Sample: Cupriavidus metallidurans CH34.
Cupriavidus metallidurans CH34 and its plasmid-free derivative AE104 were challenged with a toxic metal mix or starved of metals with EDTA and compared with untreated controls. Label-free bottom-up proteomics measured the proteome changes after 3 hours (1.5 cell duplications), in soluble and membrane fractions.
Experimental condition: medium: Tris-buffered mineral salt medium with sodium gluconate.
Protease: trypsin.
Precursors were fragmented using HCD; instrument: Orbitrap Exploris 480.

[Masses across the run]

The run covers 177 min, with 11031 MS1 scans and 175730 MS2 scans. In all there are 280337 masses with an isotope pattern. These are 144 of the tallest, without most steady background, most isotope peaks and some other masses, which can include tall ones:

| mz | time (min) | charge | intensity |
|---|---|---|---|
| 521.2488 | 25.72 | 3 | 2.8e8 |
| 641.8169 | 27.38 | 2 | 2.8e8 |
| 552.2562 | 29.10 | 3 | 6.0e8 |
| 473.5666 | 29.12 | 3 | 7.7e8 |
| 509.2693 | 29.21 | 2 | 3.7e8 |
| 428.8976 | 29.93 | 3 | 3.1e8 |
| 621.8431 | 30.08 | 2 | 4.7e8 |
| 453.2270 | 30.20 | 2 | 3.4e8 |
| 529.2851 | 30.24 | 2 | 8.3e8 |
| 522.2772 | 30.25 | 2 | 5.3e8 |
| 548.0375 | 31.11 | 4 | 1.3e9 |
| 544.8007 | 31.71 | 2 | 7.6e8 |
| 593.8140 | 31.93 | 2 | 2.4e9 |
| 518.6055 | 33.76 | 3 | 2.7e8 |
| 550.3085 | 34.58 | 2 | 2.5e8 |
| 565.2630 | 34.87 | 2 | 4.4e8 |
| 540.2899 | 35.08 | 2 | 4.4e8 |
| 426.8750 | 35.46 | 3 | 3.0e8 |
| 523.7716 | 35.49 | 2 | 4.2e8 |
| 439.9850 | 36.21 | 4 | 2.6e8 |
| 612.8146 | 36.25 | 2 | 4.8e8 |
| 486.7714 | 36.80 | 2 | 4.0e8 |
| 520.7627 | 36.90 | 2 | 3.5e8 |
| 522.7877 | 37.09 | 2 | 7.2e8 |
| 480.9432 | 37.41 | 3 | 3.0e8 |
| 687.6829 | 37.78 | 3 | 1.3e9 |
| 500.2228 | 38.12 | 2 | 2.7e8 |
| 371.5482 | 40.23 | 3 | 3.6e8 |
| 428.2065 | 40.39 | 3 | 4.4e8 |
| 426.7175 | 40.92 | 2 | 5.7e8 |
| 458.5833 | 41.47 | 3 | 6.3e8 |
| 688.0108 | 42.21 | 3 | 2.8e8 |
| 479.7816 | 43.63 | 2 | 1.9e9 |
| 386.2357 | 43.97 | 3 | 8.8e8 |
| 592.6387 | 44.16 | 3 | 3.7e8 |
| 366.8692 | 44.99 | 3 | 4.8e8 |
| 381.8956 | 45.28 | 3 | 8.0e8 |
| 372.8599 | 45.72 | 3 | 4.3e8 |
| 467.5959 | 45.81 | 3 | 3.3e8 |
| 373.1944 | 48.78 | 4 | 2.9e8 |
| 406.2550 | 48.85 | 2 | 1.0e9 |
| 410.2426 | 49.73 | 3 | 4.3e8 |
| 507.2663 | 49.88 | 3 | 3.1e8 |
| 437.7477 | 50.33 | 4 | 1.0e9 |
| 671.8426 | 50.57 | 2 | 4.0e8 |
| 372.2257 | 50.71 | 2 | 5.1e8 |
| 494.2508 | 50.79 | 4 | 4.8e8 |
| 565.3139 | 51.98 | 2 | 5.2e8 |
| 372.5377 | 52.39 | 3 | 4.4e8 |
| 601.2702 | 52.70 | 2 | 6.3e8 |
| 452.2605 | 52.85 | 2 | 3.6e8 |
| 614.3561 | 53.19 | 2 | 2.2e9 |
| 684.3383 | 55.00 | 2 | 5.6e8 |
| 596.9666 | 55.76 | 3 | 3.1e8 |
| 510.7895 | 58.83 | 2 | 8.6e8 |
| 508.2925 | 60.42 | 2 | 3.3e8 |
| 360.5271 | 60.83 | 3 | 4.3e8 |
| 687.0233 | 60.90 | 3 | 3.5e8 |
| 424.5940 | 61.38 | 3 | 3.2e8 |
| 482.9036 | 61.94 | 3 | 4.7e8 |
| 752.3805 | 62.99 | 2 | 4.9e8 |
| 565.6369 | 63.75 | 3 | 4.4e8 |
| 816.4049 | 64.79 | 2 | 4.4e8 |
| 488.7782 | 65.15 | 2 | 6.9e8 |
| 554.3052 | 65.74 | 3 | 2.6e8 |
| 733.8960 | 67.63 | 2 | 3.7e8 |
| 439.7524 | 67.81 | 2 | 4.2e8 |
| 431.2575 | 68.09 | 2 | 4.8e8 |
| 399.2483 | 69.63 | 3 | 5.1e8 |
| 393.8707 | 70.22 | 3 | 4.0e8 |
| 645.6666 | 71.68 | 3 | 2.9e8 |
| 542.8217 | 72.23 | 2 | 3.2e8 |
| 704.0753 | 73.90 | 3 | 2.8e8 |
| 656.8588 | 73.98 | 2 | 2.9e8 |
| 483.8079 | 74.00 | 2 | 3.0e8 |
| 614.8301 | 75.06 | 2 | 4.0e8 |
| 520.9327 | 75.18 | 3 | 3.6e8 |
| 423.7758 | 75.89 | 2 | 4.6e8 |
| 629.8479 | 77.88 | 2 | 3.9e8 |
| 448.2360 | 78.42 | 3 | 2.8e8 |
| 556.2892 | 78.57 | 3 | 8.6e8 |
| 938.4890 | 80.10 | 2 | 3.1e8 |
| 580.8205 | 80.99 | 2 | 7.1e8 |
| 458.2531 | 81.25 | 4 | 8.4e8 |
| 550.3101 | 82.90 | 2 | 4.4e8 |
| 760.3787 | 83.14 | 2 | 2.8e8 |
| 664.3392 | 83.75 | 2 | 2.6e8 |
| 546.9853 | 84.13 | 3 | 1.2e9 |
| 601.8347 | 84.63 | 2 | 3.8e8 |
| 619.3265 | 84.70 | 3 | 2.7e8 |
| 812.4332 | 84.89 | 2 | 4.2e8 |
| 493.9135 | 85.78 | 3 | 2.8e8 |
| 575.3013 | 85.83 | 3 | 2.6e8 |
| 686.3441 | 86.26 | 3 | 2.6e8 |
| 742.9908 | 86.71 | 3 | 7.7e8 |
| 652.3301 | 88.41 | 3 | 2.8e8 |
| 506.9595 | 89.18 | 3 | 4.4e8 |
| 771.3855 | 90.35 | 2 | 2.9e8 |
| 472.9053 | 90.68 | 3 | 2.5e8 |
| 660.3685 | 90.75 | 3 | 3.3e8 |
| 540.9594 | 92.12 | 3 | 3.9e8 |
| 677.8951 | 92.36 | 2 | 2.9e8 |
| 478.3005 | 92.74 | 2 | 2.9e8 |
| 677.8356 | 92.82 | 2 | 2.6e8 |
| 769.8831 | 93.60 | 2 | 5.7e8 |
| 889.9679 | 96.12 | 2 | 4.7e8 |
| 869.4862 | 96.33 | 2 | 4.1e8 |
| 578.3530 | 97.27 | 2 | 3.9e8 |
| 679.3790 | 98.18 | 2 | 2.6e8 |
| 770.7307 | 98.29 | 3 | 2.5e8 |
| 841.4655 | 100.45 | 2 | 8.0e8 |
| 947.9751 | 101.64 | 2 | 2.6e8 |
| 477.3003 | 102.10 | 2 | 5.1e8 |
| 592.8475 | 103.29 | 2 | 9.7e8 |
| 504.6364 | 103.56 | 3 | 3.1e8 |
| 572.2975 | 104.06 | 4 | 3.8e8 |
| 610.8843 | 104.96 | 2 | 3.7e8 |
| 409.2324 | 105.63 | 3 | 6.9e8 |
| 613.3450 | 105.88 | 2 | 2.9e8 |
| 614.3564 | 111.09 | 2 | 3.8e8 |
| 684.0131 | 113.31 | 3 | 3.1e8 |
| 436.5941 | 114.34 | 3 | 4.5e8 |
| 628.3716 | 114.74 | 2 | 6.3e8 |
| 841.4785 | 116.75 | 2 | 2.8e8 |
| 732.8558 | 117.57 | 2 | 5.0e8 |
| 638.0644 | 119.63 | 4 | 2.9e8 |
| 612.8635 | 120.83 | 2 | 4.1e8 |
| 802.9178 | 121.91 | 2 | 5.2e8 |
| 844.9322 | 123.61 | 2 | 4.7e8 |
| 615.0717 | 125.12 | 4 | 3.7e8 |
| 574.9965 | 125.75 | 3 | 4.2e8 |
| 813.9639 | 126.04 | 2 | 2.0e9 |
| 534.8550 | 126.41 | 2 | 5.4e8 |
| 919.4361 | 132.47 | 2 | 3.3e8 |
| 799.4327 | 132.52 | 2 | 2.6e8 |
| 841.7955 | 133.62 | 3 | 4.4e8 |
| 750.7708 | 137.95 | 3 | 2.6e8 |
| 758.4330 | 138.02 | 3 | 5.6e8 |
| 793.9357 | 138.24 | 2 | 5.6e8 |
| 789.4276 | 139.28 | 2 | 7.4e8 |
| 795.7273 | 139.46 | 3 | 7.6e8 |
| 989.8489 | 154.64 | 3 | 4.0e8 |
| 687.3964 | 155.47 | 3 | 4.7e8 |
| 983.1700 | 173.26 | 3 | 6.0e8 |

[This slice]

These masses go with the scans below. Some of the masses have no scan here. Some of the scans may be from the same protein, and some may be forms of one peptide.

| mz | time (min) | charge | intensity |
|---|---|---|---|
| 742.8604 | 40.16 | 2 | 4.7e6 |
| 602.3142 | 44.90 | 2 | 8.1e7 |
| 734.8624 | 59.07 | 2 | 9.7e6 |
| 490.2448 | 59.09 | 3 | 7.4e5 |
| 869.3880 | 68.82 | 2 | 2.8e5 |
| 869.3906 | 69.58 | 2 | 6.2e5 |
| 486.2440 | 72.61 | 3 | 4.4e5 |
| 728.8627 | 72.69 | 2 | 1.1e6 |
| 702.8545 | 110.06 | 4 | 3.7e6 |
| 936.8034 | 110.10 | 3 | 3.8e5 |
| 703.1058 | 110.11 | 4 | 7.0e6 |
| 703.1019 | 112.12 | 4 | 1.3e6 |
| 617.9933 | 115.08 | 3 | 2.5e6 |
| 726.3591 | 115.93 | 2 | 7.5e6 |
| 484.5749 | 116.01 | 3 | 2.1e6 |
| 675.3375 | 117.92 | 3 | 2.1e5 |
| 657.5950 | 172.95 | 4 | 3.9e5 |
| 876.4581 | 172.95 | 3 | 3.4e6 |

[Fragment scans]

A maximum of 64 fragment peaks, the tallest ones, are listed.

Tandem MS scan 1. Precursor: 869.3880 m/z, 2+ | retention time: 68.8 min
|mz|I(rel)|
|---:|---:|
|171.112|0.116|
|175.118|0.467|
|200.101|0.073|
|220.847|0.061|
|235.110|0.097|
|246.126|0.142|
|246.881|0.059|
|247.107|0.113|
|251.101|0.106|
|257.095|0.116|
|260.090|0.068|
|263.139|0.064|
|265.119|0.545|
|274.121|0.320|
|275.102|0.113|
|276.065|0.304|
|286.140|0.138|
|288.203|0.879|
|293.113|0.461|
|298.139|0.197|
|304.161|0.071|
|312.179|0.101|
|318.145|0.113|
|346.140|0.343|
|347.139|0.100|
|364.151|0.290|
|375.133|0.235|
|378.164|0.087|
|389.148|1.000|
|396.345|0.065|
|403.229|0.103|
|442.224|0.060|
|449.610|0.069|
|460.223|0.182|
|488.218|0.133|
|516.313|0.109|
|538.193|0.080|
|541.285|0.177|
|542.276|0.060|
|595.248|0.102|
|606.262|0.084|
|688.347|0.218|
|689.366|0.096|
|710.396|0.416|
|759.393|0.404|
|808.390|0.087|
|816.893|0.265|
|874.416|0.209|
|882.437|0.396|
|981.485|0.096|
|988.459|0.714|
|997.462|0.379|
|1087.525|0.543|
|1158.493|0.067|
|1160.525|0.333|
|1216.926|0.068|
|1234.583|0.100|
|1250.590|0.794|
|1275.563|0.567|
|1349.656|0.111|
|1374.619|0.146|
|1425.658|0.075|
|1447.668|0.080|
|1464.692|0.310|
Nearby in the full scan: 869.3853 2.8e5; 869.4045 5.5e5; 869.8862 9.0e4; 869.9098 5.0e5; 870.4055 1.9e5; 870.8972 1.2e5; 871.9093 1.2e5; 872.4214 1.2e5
Best candidate: EYAVDYDGDGHIDLR
Match confidence: secure, 99%
Alternative assignments: none found
Fragment ions: 175.118 (y1) | 265.119 (a2) | 275.102 (b2-H2O) | 286.140 (int(AVD)) | 288.203 (y2) | 293.113 (b2) | 346.140 (b3-H2O) | 364.151 (b3) | 378.164 (int(VDY)) | 403.229 (y3) | 516.313 (y4) | 710.396 (y6) | 808.390 (y7-NH3) | 882.437 (y8) | 997.462 (y9) | 1160.525 (y10) | 1275.563 (y11) | 1374.619 (y12)

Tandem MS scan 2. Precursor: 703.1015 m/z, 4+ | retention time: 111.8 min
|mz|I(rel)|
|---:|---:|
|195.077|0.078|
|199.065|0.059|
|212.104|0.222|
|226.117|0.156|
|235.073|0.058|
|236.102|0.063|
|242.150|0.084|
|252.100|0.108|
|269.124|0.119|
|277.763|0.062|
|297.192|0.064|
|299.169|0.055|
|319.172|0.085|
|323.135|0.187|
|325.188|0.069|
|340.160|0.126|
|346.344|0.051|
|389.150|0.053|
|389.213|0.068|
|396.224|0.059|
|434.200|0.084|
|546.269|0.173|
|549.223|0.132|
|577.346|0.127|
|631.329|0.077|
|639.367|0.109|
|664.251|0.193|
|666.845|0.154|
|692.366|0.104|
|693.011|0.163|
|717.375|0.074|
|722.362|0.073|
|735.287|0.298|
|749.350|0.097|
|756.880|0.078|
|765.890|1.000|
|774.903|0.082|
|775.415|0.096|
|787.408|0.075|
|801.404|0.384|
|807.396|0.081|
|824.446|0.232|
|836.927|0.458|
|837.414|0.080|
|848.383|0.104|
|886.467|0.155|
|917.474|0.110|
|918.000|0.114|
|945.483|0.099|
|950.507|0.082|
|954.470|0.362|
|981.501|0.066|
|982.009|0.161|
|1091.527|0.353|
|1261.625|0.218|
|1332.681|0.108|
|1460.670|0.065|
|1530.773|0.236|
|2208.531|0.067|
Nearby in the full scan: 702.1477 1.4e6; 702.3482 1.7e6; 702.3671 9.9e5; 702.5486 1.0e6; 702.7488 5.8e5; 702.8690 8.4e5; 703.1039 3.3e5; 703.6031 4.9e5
Best candidate: FLQLHGWEQGRPVVWQIAN[Deamidated]DDGSR
Match confidence: secure, 99%
Alternative assignments: none found
Fragment ions: 319.172 (y3) | 389.213 (b3) | 434.200 (y4) | 549.223 (y5) | 639.367 (b5) | 664.251 (y6) | 692.366 (b17+++) | 735.287 (y7) | 765.890 (b13-H2O++) | 774.903 (b13++) | 807.396 (y14++) | 824.446 (b14++) | 848.383 (y8) | 917.474 (b15++) | 981.501 (b16++) | 1530.773 (b13-H2O)

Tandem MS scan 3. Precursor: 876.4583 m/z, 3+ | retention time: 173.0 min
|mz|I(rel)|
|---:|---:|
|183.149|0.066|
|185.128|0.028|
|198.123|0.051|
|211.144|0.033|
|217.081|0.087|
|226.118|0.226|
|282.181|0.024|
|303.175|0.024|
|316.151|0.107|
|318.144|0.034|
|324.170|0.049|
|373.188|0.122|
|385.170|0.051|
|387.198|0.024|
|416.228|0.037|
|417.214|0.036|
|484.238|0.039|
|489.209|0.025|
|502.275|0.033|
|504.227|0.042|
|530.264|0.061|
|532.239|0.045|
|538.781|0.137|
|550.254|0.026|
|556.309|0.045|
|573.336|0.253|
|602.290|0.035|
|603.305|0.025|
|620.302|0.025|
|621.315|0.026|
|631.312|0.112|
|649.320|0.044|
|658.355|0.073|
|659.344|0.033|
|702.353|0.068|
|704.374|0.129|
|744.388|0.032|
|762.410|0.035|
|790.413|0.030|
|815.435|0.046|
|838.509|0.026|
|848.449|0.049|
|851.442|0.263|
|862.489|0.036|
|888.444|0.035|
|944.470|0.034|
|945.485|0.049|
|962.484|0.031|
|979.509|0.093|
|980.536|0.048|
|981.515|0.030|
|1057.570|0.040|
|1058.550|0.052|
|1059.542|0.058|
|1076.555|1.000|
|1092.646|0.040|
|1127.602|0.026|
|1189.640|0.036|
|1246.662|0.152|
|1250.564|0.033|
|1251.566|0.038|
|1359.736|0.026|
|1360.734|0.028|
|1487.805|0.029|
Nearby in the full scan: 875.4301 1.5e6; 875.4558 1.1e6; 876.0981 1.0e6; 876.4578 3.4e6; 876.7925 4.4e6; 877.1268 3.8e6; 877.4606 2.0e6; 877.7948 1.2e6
Best candidate: TDVFSVLGSYAGAIGIPQFMPTSLR
Match confidence: secure, 99%
Alternative assignments: none found
Fragment ions: 183.149 (int(IP-CO)) | 185.128 (int(AI)) | 198.123 (int(PQ-CO)) | 211.144 (int(IP)) | 217.081 (b2) | 226.118 (int(PQ)) | 316.151 (b3) | 373.188 (int(PQF)) | 417.214 (y7-H2O++) | 504.227 (int(PQFM)) | 530.264 (y9-NH3++) | 532.239 (b5-H2O) | 538.781 (y9++) | 550.254 (b5) | 556.309 (y5-NH3) | 573.336 (y5) | 631.312 (b6-H2O) | 649.320 (b6) | 704.374 (y6) | 744.388 (b7-H2O) | 762.410 (b7) | 851.442 (y7) | 888.444 (b9-H2O) | 962.484 (y8-NH3) | 979.509 (y8) | 981.515 (y19-NH3++) | 1058.550 (y9-H2O) | 1059.542 (y9-NH3) | 1076.555 (y9) | 1189.640 (y10) | 1246.662 (y11) | 1359.736 (y12) | 1360.734 (y12 isotope) | 1487.805 (y14)

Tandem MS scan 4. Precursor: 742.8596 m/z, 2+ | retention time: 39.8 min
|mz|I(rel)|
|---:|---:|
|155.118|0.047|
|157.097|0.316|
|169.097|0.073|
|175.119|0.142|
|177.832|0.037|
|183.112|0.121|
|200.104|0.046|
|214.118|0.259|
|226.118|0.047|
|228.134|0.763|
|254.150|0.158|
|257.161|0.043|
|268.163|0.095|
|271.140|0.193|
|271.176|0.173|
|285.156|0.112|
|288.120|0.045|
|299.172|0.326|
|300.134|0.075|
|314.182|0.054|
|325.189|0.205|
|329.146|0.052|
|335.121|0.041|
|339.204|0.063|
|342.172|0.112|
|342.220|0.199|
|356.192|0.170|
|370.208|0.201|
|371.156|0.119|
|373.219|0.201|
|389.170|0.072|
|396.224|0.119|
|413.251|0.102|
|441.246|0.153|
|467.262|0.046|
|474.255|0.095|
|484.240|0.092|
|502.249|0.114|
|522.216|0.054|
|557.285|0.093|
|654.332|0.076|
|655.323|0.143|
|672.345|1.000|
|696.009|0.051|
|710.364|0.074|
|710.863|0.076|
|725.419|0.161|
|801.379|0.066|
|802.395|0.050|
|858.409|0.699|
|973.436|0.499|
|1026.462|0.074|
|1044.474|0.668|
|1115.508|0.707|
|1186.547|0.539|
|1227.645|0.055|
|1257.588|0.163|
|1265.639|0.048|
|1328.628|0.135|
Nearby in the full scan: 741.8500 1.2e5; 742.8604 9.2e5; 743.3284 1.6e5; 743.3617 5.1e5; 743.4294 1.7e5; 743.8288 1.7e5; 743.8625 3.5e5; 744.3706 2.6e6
Best candidate: GVAAAAADGEPW[Oxidation]PTR
Match confidence: favoured, 70%
Alternative assignments: none found
Fragment ions: 157.097 (b2) | 175.119 (y1) | 214.118 (int(AAA)) | 228.134 (b3) | 271.176 (a4) | 285.156 (int(AAAA)) | 299.172 (b4) | 300.134 (int(PW[Oxidation])) | 329.146 (int(AAAD)) | 356.192 (y3-NH3) | 370.208 (b5) | 373.219 (y3) | 413.251 (a6) | 441.246 (b6) | 557.285 (y4-H2O) | 654.332 (y5-H2O) | 655.323 (y5-NH3) | 672.345 (y5) | 858.409 (y7) | 973.436 (y8) | 1026.462 (y9-H2O) | 1044.474 (y9) | 1115.508 (y10) | 1186.547 (y11) | 1257.588 (y12) | 1328.628 (y13)

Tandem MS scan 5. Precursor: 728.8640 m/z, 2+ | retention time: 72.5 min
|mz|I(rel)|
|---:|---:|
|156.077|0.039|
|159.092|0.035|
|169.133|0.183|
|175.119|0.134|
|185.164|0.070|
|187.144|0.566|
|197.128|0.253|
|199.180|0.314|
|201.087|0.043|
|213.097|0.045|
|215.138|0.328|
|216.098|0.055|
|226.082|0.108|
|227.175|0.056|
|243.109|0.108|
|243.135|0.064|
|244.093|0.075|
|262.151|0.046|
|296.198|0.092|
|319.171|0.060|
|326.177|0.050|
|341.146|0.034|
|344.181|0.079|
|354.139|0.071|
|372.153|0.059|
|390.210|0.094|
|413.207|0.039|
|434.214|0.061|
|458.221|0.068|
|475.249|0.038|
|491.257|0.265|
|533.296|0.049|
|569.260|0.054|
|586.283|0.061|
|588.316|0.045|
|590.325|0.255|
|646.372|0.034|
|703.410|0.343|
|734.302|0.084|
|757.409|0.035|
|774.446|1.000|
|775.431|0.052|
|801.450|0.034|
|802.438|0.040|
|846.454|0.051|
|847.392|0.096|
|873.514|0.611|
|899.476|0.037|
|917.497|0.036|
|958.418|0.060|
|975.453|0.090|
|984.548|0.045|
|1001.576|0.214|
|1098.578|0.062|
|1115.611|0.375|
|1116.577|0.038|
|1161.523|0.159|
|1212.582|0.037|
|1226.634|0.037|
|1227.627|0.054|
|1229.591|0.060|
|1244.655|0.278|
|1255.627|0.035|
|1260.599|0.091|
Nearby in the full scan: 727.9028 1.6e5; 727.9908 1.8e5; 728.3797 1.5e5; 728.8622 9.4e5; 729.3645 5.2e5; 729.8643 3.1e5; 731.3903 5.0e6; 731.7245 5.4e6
Best candidate: PVVWQIANDDGSR
Match confidence: secure, 99%
Alternative assignments: none found
Fragment ions: 159.092 (imm W) | 169.133 (a2) | 175.119 (y1) | 197.128 (b2) | 262.151 (y2) | 296.198 (b3) | 319.171 (y3) | 734.302 (y7) | 847.392 (y8) | 958.418 (y9-NH3) | 975.453 (y9) | 1161.523 (y10) | 1260.599 (y11)

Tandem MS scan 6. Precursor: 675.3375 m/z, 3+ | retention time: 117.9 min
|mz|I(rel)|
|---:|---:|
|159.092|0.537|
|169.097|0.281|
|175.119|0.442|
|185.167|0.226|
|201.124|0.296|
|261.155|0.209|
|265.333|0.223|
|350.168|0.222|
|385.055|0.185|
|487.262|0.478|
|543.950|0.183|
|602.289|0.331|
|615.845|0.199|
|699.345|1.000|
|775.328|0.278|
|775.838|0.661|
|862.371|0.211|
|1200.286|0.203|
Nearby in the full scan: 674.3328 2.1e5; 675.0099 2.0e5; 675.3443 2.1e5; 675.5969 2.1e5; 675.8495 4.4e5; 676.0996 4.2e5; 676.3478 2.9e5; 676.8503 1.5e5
Best candidate: VLDSLSTLAFDYPDTPNR
Match confidence: uncertain, 60%
Alternative assignments: none found
Fragment ions: 175.119 (y1) | 185.167 (a2) | 201.124 (int(SL)) | 487.262 (y4) | 602.289 (y5) | 699.345 (y6)

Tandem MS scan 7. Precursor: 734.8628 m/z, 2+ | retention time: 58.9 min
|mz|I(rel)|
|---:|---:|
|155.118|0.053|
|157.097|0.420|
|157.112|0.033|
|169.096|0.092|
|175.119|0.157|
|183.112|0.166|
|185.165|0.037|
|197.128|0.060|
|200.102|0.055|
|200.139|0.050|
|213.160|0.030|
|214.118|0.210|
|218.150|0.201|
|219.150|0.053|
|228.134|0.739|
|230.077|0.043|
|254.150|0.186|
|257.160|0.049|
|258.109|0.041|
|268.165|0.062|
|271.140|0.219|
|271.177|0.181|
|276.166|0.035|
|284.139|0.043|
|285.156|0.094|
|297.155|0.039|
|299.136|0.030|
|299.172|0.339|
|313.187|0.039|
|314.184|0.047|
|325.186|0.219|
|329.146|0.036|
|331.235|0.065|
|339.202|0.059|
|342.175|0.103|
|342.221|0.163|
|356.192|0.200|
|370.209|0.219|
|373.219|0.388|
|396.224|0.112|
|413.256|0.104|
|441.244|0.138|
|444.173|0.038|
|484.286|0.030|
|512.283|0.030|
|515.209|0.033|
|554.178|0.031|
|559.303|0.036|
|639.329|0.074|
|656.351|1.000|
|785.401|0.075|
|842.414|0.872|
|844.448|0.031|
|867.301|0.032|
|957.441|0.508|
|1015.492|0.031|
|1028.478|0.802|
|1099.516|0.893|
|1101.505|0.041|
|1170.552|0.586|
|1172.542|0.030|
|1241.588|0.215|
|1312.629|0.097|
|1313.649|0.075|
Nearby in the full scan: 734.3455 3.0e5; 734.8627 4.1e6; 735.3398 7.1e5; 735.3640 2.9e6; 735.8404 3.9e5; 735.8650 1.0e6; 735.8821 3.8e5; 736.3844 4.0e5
Best candidate: GVAAAAADGEPWPTR
Match confidence: secure, 99%
Alternative assignments: none found
Fragment ions: 157.097 (b2) | 175.119 (y1) | 200.139 (a3) | 214.118 (int(AAA)) | 228.134 (b3) | 258.109 (int(AAD)) | 271.177 (a4) | 276.166 (y2) | 284.139 (int(PW)) | 285.156 (int(AAAA)) | 299.172 (b4) | 313.187 (int(VAAA)) | 329.146 (int(AAAD)) | 356.192 (y3-NH3) | 370.209 (b5) | 373.219 (y3) | 441.244 (b6) | 484.286 (a7) | 512.283 (b7) | 559.303 (y4) | 639.329 (y5-NH3) | 656.351 (y5) | 785.401 (y6) | 842.414 (y7) | 957.441 (y8) | 1028.478 (y9) | 1099.516 (y10) | 1170.552 (y11) | 1241.588 (y12) | 1312.629 (y13)

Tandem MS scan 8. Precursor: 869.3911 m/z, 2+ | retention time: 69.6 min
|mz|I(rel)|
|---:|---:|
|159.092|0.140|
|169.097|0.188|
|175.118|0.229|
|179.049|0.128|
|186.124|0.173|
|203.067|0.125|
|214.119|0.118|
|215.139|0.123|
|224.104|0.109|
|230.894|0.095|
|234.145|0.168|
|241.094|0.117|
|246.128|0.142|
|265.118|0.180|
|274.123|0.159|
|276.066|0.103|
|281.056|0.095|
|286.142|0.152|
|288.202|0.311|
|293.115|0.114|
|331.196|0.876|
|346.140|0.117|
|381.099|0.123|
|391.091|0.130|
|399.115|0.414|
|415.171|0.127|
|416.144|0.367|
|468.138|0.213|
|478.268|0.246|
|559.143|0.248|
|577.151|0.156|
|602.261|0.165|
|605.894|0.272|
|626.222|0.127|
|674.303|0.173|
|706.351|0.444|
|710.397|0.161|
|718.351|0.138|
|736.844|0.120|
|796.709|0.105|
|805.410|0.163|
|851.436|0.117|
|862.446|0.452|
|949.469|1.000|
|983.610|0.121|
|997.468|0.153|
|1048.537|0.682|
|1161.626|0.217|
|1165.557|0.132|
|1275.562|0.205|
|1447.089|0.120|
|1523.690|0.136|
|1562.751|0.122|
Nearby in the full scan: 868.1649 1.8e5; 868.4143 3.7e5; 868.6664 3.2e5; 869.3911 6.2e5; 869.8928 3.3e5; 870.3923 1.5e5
Same precursor as scan 1. The peaks in common include scan 1's b2, y1, y2, y6, y9 and y11.
Best candidate: EYAVDYDGDGHIDLR
Match confidence: probable, 90%
Alternative assignments: none found
Fragment ions: 175.118 (y1) | 265.118 (a2) | 288.202 (y2) | 293.115 (b2) | 346.140 (b3-H2O) | 710.397 (y6) | 997.468 (y9) | 1275.562 (y11)

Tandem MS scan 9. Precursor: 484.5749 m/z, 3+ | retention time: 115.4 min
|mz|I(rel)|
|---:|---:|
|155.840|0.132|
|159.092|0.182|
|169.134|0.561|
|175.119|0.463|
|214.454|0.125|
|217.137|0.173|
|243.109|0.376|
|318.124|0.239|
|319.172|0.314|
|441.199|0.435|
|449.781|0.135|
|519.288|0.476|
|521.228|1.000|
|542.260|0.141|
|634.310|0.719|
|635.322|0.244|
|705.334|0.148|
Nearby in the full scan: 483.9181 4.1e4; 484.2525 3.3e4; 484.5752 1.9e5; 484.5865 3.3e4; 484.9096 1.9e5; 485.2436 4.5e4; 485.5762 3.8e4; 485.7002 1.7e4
Best candidate: NQLADYLLWC[Carbamidomethyl]R
Match confidence: probable, 90%
Alternative assignments: none found
Fragment ions: 159.092 (imm W) | 175.119 (y1) | 243.109 (b2) | 318.124 (y2-NH3) | 521.228 (y3) | 542.260 (b5) | 634.310 (y4)

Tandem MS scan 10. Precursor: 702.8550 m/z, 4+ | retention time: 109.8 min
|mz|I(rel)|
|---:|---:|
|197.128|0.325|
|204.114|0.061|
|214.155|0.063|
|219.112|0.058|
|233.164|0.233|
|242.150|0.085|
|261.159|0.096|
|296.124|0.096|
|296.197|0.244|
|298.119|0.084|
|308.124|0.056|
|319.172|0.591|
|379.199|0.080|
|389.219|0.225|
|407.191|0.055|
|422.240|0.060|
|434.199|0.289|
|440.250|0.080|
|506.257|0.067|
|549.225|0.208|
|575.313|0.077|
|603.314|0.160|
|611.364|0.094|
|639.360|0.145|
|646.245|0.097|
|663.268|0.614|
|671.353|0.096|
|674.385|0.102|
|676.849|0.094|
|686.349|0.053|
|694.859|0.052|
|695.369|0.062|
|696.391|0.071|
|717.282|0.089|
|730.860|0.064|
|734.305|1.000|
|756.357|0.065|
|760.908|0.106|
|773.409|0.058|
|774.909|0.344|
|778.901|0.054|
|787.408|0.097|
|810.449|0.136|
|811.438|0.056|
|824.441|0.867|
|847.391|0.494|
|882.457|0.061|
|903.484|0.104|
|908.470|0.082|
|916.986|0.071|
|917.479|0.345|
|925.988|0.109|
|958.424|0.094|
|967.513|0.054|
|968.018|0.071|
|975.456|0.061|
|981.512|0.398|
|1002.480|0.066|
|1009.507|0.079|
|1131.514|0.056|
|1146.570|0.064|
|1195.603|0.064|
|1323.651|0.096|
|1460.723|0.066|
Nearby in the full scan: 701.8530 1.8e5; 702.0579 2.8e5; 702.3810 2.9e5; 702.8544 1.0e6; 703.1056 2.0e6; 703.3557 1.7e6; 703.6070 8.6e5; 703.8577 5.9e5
Compared with scan 2, this peptide measures about 0.99 Da lighter. Recurring here: scan 2's b5, b13++, b14++, b15++, b16++, y3, y4 and y5. Shifted by that mass: scan 2's y6 to 663.268, y7 to 734.305, y8 to 847.391.
Best candidate: FLQLHGWEQGRPVVWQIANDDGSR
Match confidence: secure, 99%
Alternative assignments: none found
Fragment ions: 197.128 (int(PV)) | 214.155 (int(LQ-CO)) | 233.164 (a2) | 242.150 (int(LQ)) | 261.159 (b2) | 296.197 (int(PVV)) | 319.172 (y3) | 389.219 (b3) | 434.199 (y4) | 506.257 (b8++) | 549.225 (y5) | 611.364 (a5) | 639.360 (b5) | 646.245 (y6-NH3) | 663.268 (y6) | 676.849 (b11++) | 696.391 (b6) | 717.282 (y7-NH3) | 734.305 (y7) | 774.909 (b13++) | 824.441 (b14++) | 847.391 (y8) | 882.457 (b7) | 908.470 (b15-H2O++) | 917.479 (b15++) | 958.424 (y9-NH3) | 975.456 (y9) | 981.512 (b16++)

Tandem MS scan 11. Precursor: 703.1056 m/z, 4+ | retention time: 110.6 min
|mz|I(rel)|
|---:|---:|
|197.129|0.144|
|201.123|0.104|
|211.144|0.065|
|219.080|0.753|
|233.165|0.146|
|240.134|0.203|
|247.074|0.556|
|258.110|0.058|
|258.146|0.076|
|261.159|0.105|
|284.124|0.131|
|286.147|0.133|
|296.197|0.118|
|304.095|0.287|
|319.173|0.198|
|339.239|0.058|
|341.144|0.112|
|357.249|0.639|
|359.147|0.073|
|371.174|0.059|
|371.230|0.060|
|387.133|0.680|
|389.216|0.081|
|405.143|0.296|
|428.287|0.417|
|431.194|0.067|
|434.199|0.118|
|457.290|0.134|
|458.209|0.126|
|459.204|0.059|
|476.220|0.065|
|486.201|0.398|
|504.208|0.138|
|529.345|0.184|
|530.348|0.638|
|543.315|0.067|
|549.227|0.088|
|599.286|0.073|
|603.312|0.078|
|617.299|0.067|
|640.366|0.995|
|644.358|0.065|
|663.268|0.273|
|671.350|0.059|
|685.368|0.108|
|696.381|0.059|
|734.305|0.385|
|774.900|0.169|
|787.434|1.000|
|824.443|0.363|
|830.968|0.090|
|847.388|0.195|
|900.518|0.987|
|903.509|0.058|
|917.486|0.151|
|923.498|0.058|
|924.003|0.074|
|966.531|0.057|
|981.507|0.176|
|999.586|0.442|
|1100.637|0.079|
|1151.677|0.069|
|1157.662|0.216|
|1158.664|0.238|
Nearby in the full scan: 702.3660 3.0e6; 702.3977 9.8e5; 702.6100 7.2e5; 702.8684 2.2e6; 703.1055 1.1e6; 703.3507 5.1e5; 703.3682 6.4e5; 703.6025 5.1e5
Best candidate: FLQLHGWEQGRPVVWQIANDDGSR as its M+1 isotope
Match confidence: secure, 99%
Alternative assignments: none found
Fragment ions: 233.165 (a2) | 261.159 (b2) | 319.173 (y3) | 359.147 (y7-NH3++) | 389.216 (b3) | 434.199 (y4) | 549.227 (y5) | 663.268 (y6) | 696.381 (b6) | 734.305 (y7) | 774.900 (b13++) | 824.443 (b14++) | 847.388 (y8) | 917.486 (b15++) | 981.507 (b16++)

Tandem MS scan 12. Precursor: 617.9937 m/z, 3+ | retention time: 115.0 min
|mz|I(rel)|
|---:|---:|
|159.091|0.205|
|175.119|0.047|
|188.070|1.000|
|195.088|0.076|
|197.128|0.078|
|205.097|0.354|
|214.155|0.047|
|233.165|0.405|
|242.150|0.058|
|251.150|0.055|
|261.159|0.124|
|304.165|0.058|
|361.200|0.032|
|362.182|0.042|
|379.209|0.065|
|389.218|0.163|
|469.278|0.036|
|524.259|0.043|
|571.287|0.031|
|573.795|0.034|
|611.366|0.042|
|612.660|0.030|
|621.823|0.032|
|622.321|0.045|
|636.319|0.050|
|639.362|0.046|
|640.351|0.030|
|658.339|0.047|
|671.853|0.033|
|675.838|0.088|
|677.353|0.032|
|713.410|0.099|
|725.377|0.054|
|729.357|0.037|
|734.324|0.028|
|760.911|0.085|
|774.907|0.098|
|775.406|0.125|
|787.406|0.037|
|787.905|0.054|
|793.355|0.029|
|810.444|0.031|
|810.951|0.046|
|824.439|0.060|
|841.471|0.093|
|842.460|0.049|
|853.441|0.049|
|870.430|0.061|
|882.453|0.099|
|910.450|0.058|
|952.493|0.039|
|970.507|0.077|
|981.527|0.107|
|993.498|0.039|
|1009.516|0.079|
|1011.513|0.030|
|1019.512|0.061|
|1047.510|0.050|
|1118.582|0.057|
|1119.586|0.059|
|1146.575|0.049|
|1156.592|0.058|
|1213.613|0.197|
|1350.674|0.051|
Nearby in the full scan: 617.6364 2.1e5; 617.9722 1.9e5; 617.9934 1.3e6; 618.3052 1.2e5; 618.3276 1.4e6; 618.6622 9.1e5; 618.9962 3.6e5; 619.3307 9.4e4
Relative to scan 10, the neutral mass is about 956.43 Da lighter. Recurring here: scan 10's b2, b3, b5, b7, b13++ and b14++.
Best candidate: FLQLHGWEQGRPVVW
Match confidence: secure, 99%
Alternative assignments: none found
Fragment ions: 159.091 (imm W) | 195.088 (int(HG)) | 197.128 (int(PV)) | 205.097 (y1) | 214.155 (int(LQ-CO)) | 233.165 (a2) | 242.150 (int(LQ)) | 251.150 (int(LH)) | 261.159 (b2) | 304.165 (y2) | 379.209 (int(QLH)) | 389.218 (b3) | 611.366 (a5) | 639.362 (b5) | 675.838 (y11++) | 713.410 (y6) | 725.377 (b12++) | 774.907 (b13++) | 775.406 (b13++ isotope) | 787.406 (y13-H2O++) | 787.905 (y13-NH3++) | 824.439 (b14++) | 841.471 (y7) | 882.453 (b7) | 952.493 (y8-H2O) | 970.507 (y8) | 993.498 (b8-H2O) | 1011.513 (b8) | 1156.592 (y9) | 1213.613 (y10) | 1350.674 (y11)

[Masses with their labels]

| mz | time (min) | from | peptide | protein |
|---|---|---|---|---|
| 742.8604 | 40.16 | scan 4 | GVAAAAADGEPW[Oxidation]PTR (uncertain) | mltB, if the peptide is right |
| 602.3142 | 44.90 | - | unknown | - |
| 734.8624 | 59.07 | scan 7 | GVAAAAADGEPWPTR | mltB |
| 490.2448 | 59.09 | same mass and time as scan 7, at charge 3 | GVAAAAADGEPWPTR | mltB |
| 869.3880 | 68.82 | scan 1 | EYAVDYDGDGHIDLR | mltB |
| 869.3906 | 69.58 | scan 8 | EYAVDYDGDGHIDLR | mltB |
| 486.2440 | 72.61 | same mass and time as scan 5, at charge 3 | PVVWQIANDDGSR | mltB |
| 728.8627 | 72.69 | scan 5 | PVVWQIANDDGSR | mltB |
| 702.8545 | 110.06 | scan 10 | FLQLHGWEQGRPVVWQIANDDGSR | mltB |
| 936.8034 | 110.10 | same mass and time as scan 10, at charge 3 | FLQLHGWEQGRPVVWQIANDDGSR | mltB |
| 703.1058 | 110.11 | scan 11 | FLQLHGWEQGRPVVWQIANDDGSR as its M+1 isotope | mltB |
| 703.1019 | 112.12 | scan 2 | FLQLHGWEQGRPVVWQIAN[Deamidated]DDGSR | mltB |
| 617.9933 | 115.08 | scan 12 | FLQLHGWEQGRPVVW | mltB |
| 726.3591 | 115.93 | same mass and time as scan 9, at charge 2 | NQLADYLLWC[Carbamidomethyl]R | mltB |
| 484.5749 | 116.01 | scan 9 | NQLADYLLWC[Carbamidomethyl]R | mltB |
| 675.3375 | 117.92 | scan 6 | VLDSLSTLAFDYPDTPNR (uncertain) | mltB, if the peptide is right |
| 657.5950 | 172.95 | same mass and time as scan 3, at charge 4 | TDVFSVLGSYAGAIGIPQFMPTSLR | mltB |
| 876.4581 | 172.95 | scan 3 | TDVFSVLGSYAGAIGIPQFMPTSLR | mltB |

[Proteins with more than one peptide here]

- Scans 1, 2, 3, 5, 7, 8, 9, 10, 11 and 12: 7 peptides of Membrane-bound lytic murein transglycosylase B (mltB, Q1LQF8). These scans cover residues 229-239, 243-282 and 295-333 of its 408 residues. Scans 4 and 6 may belong here too.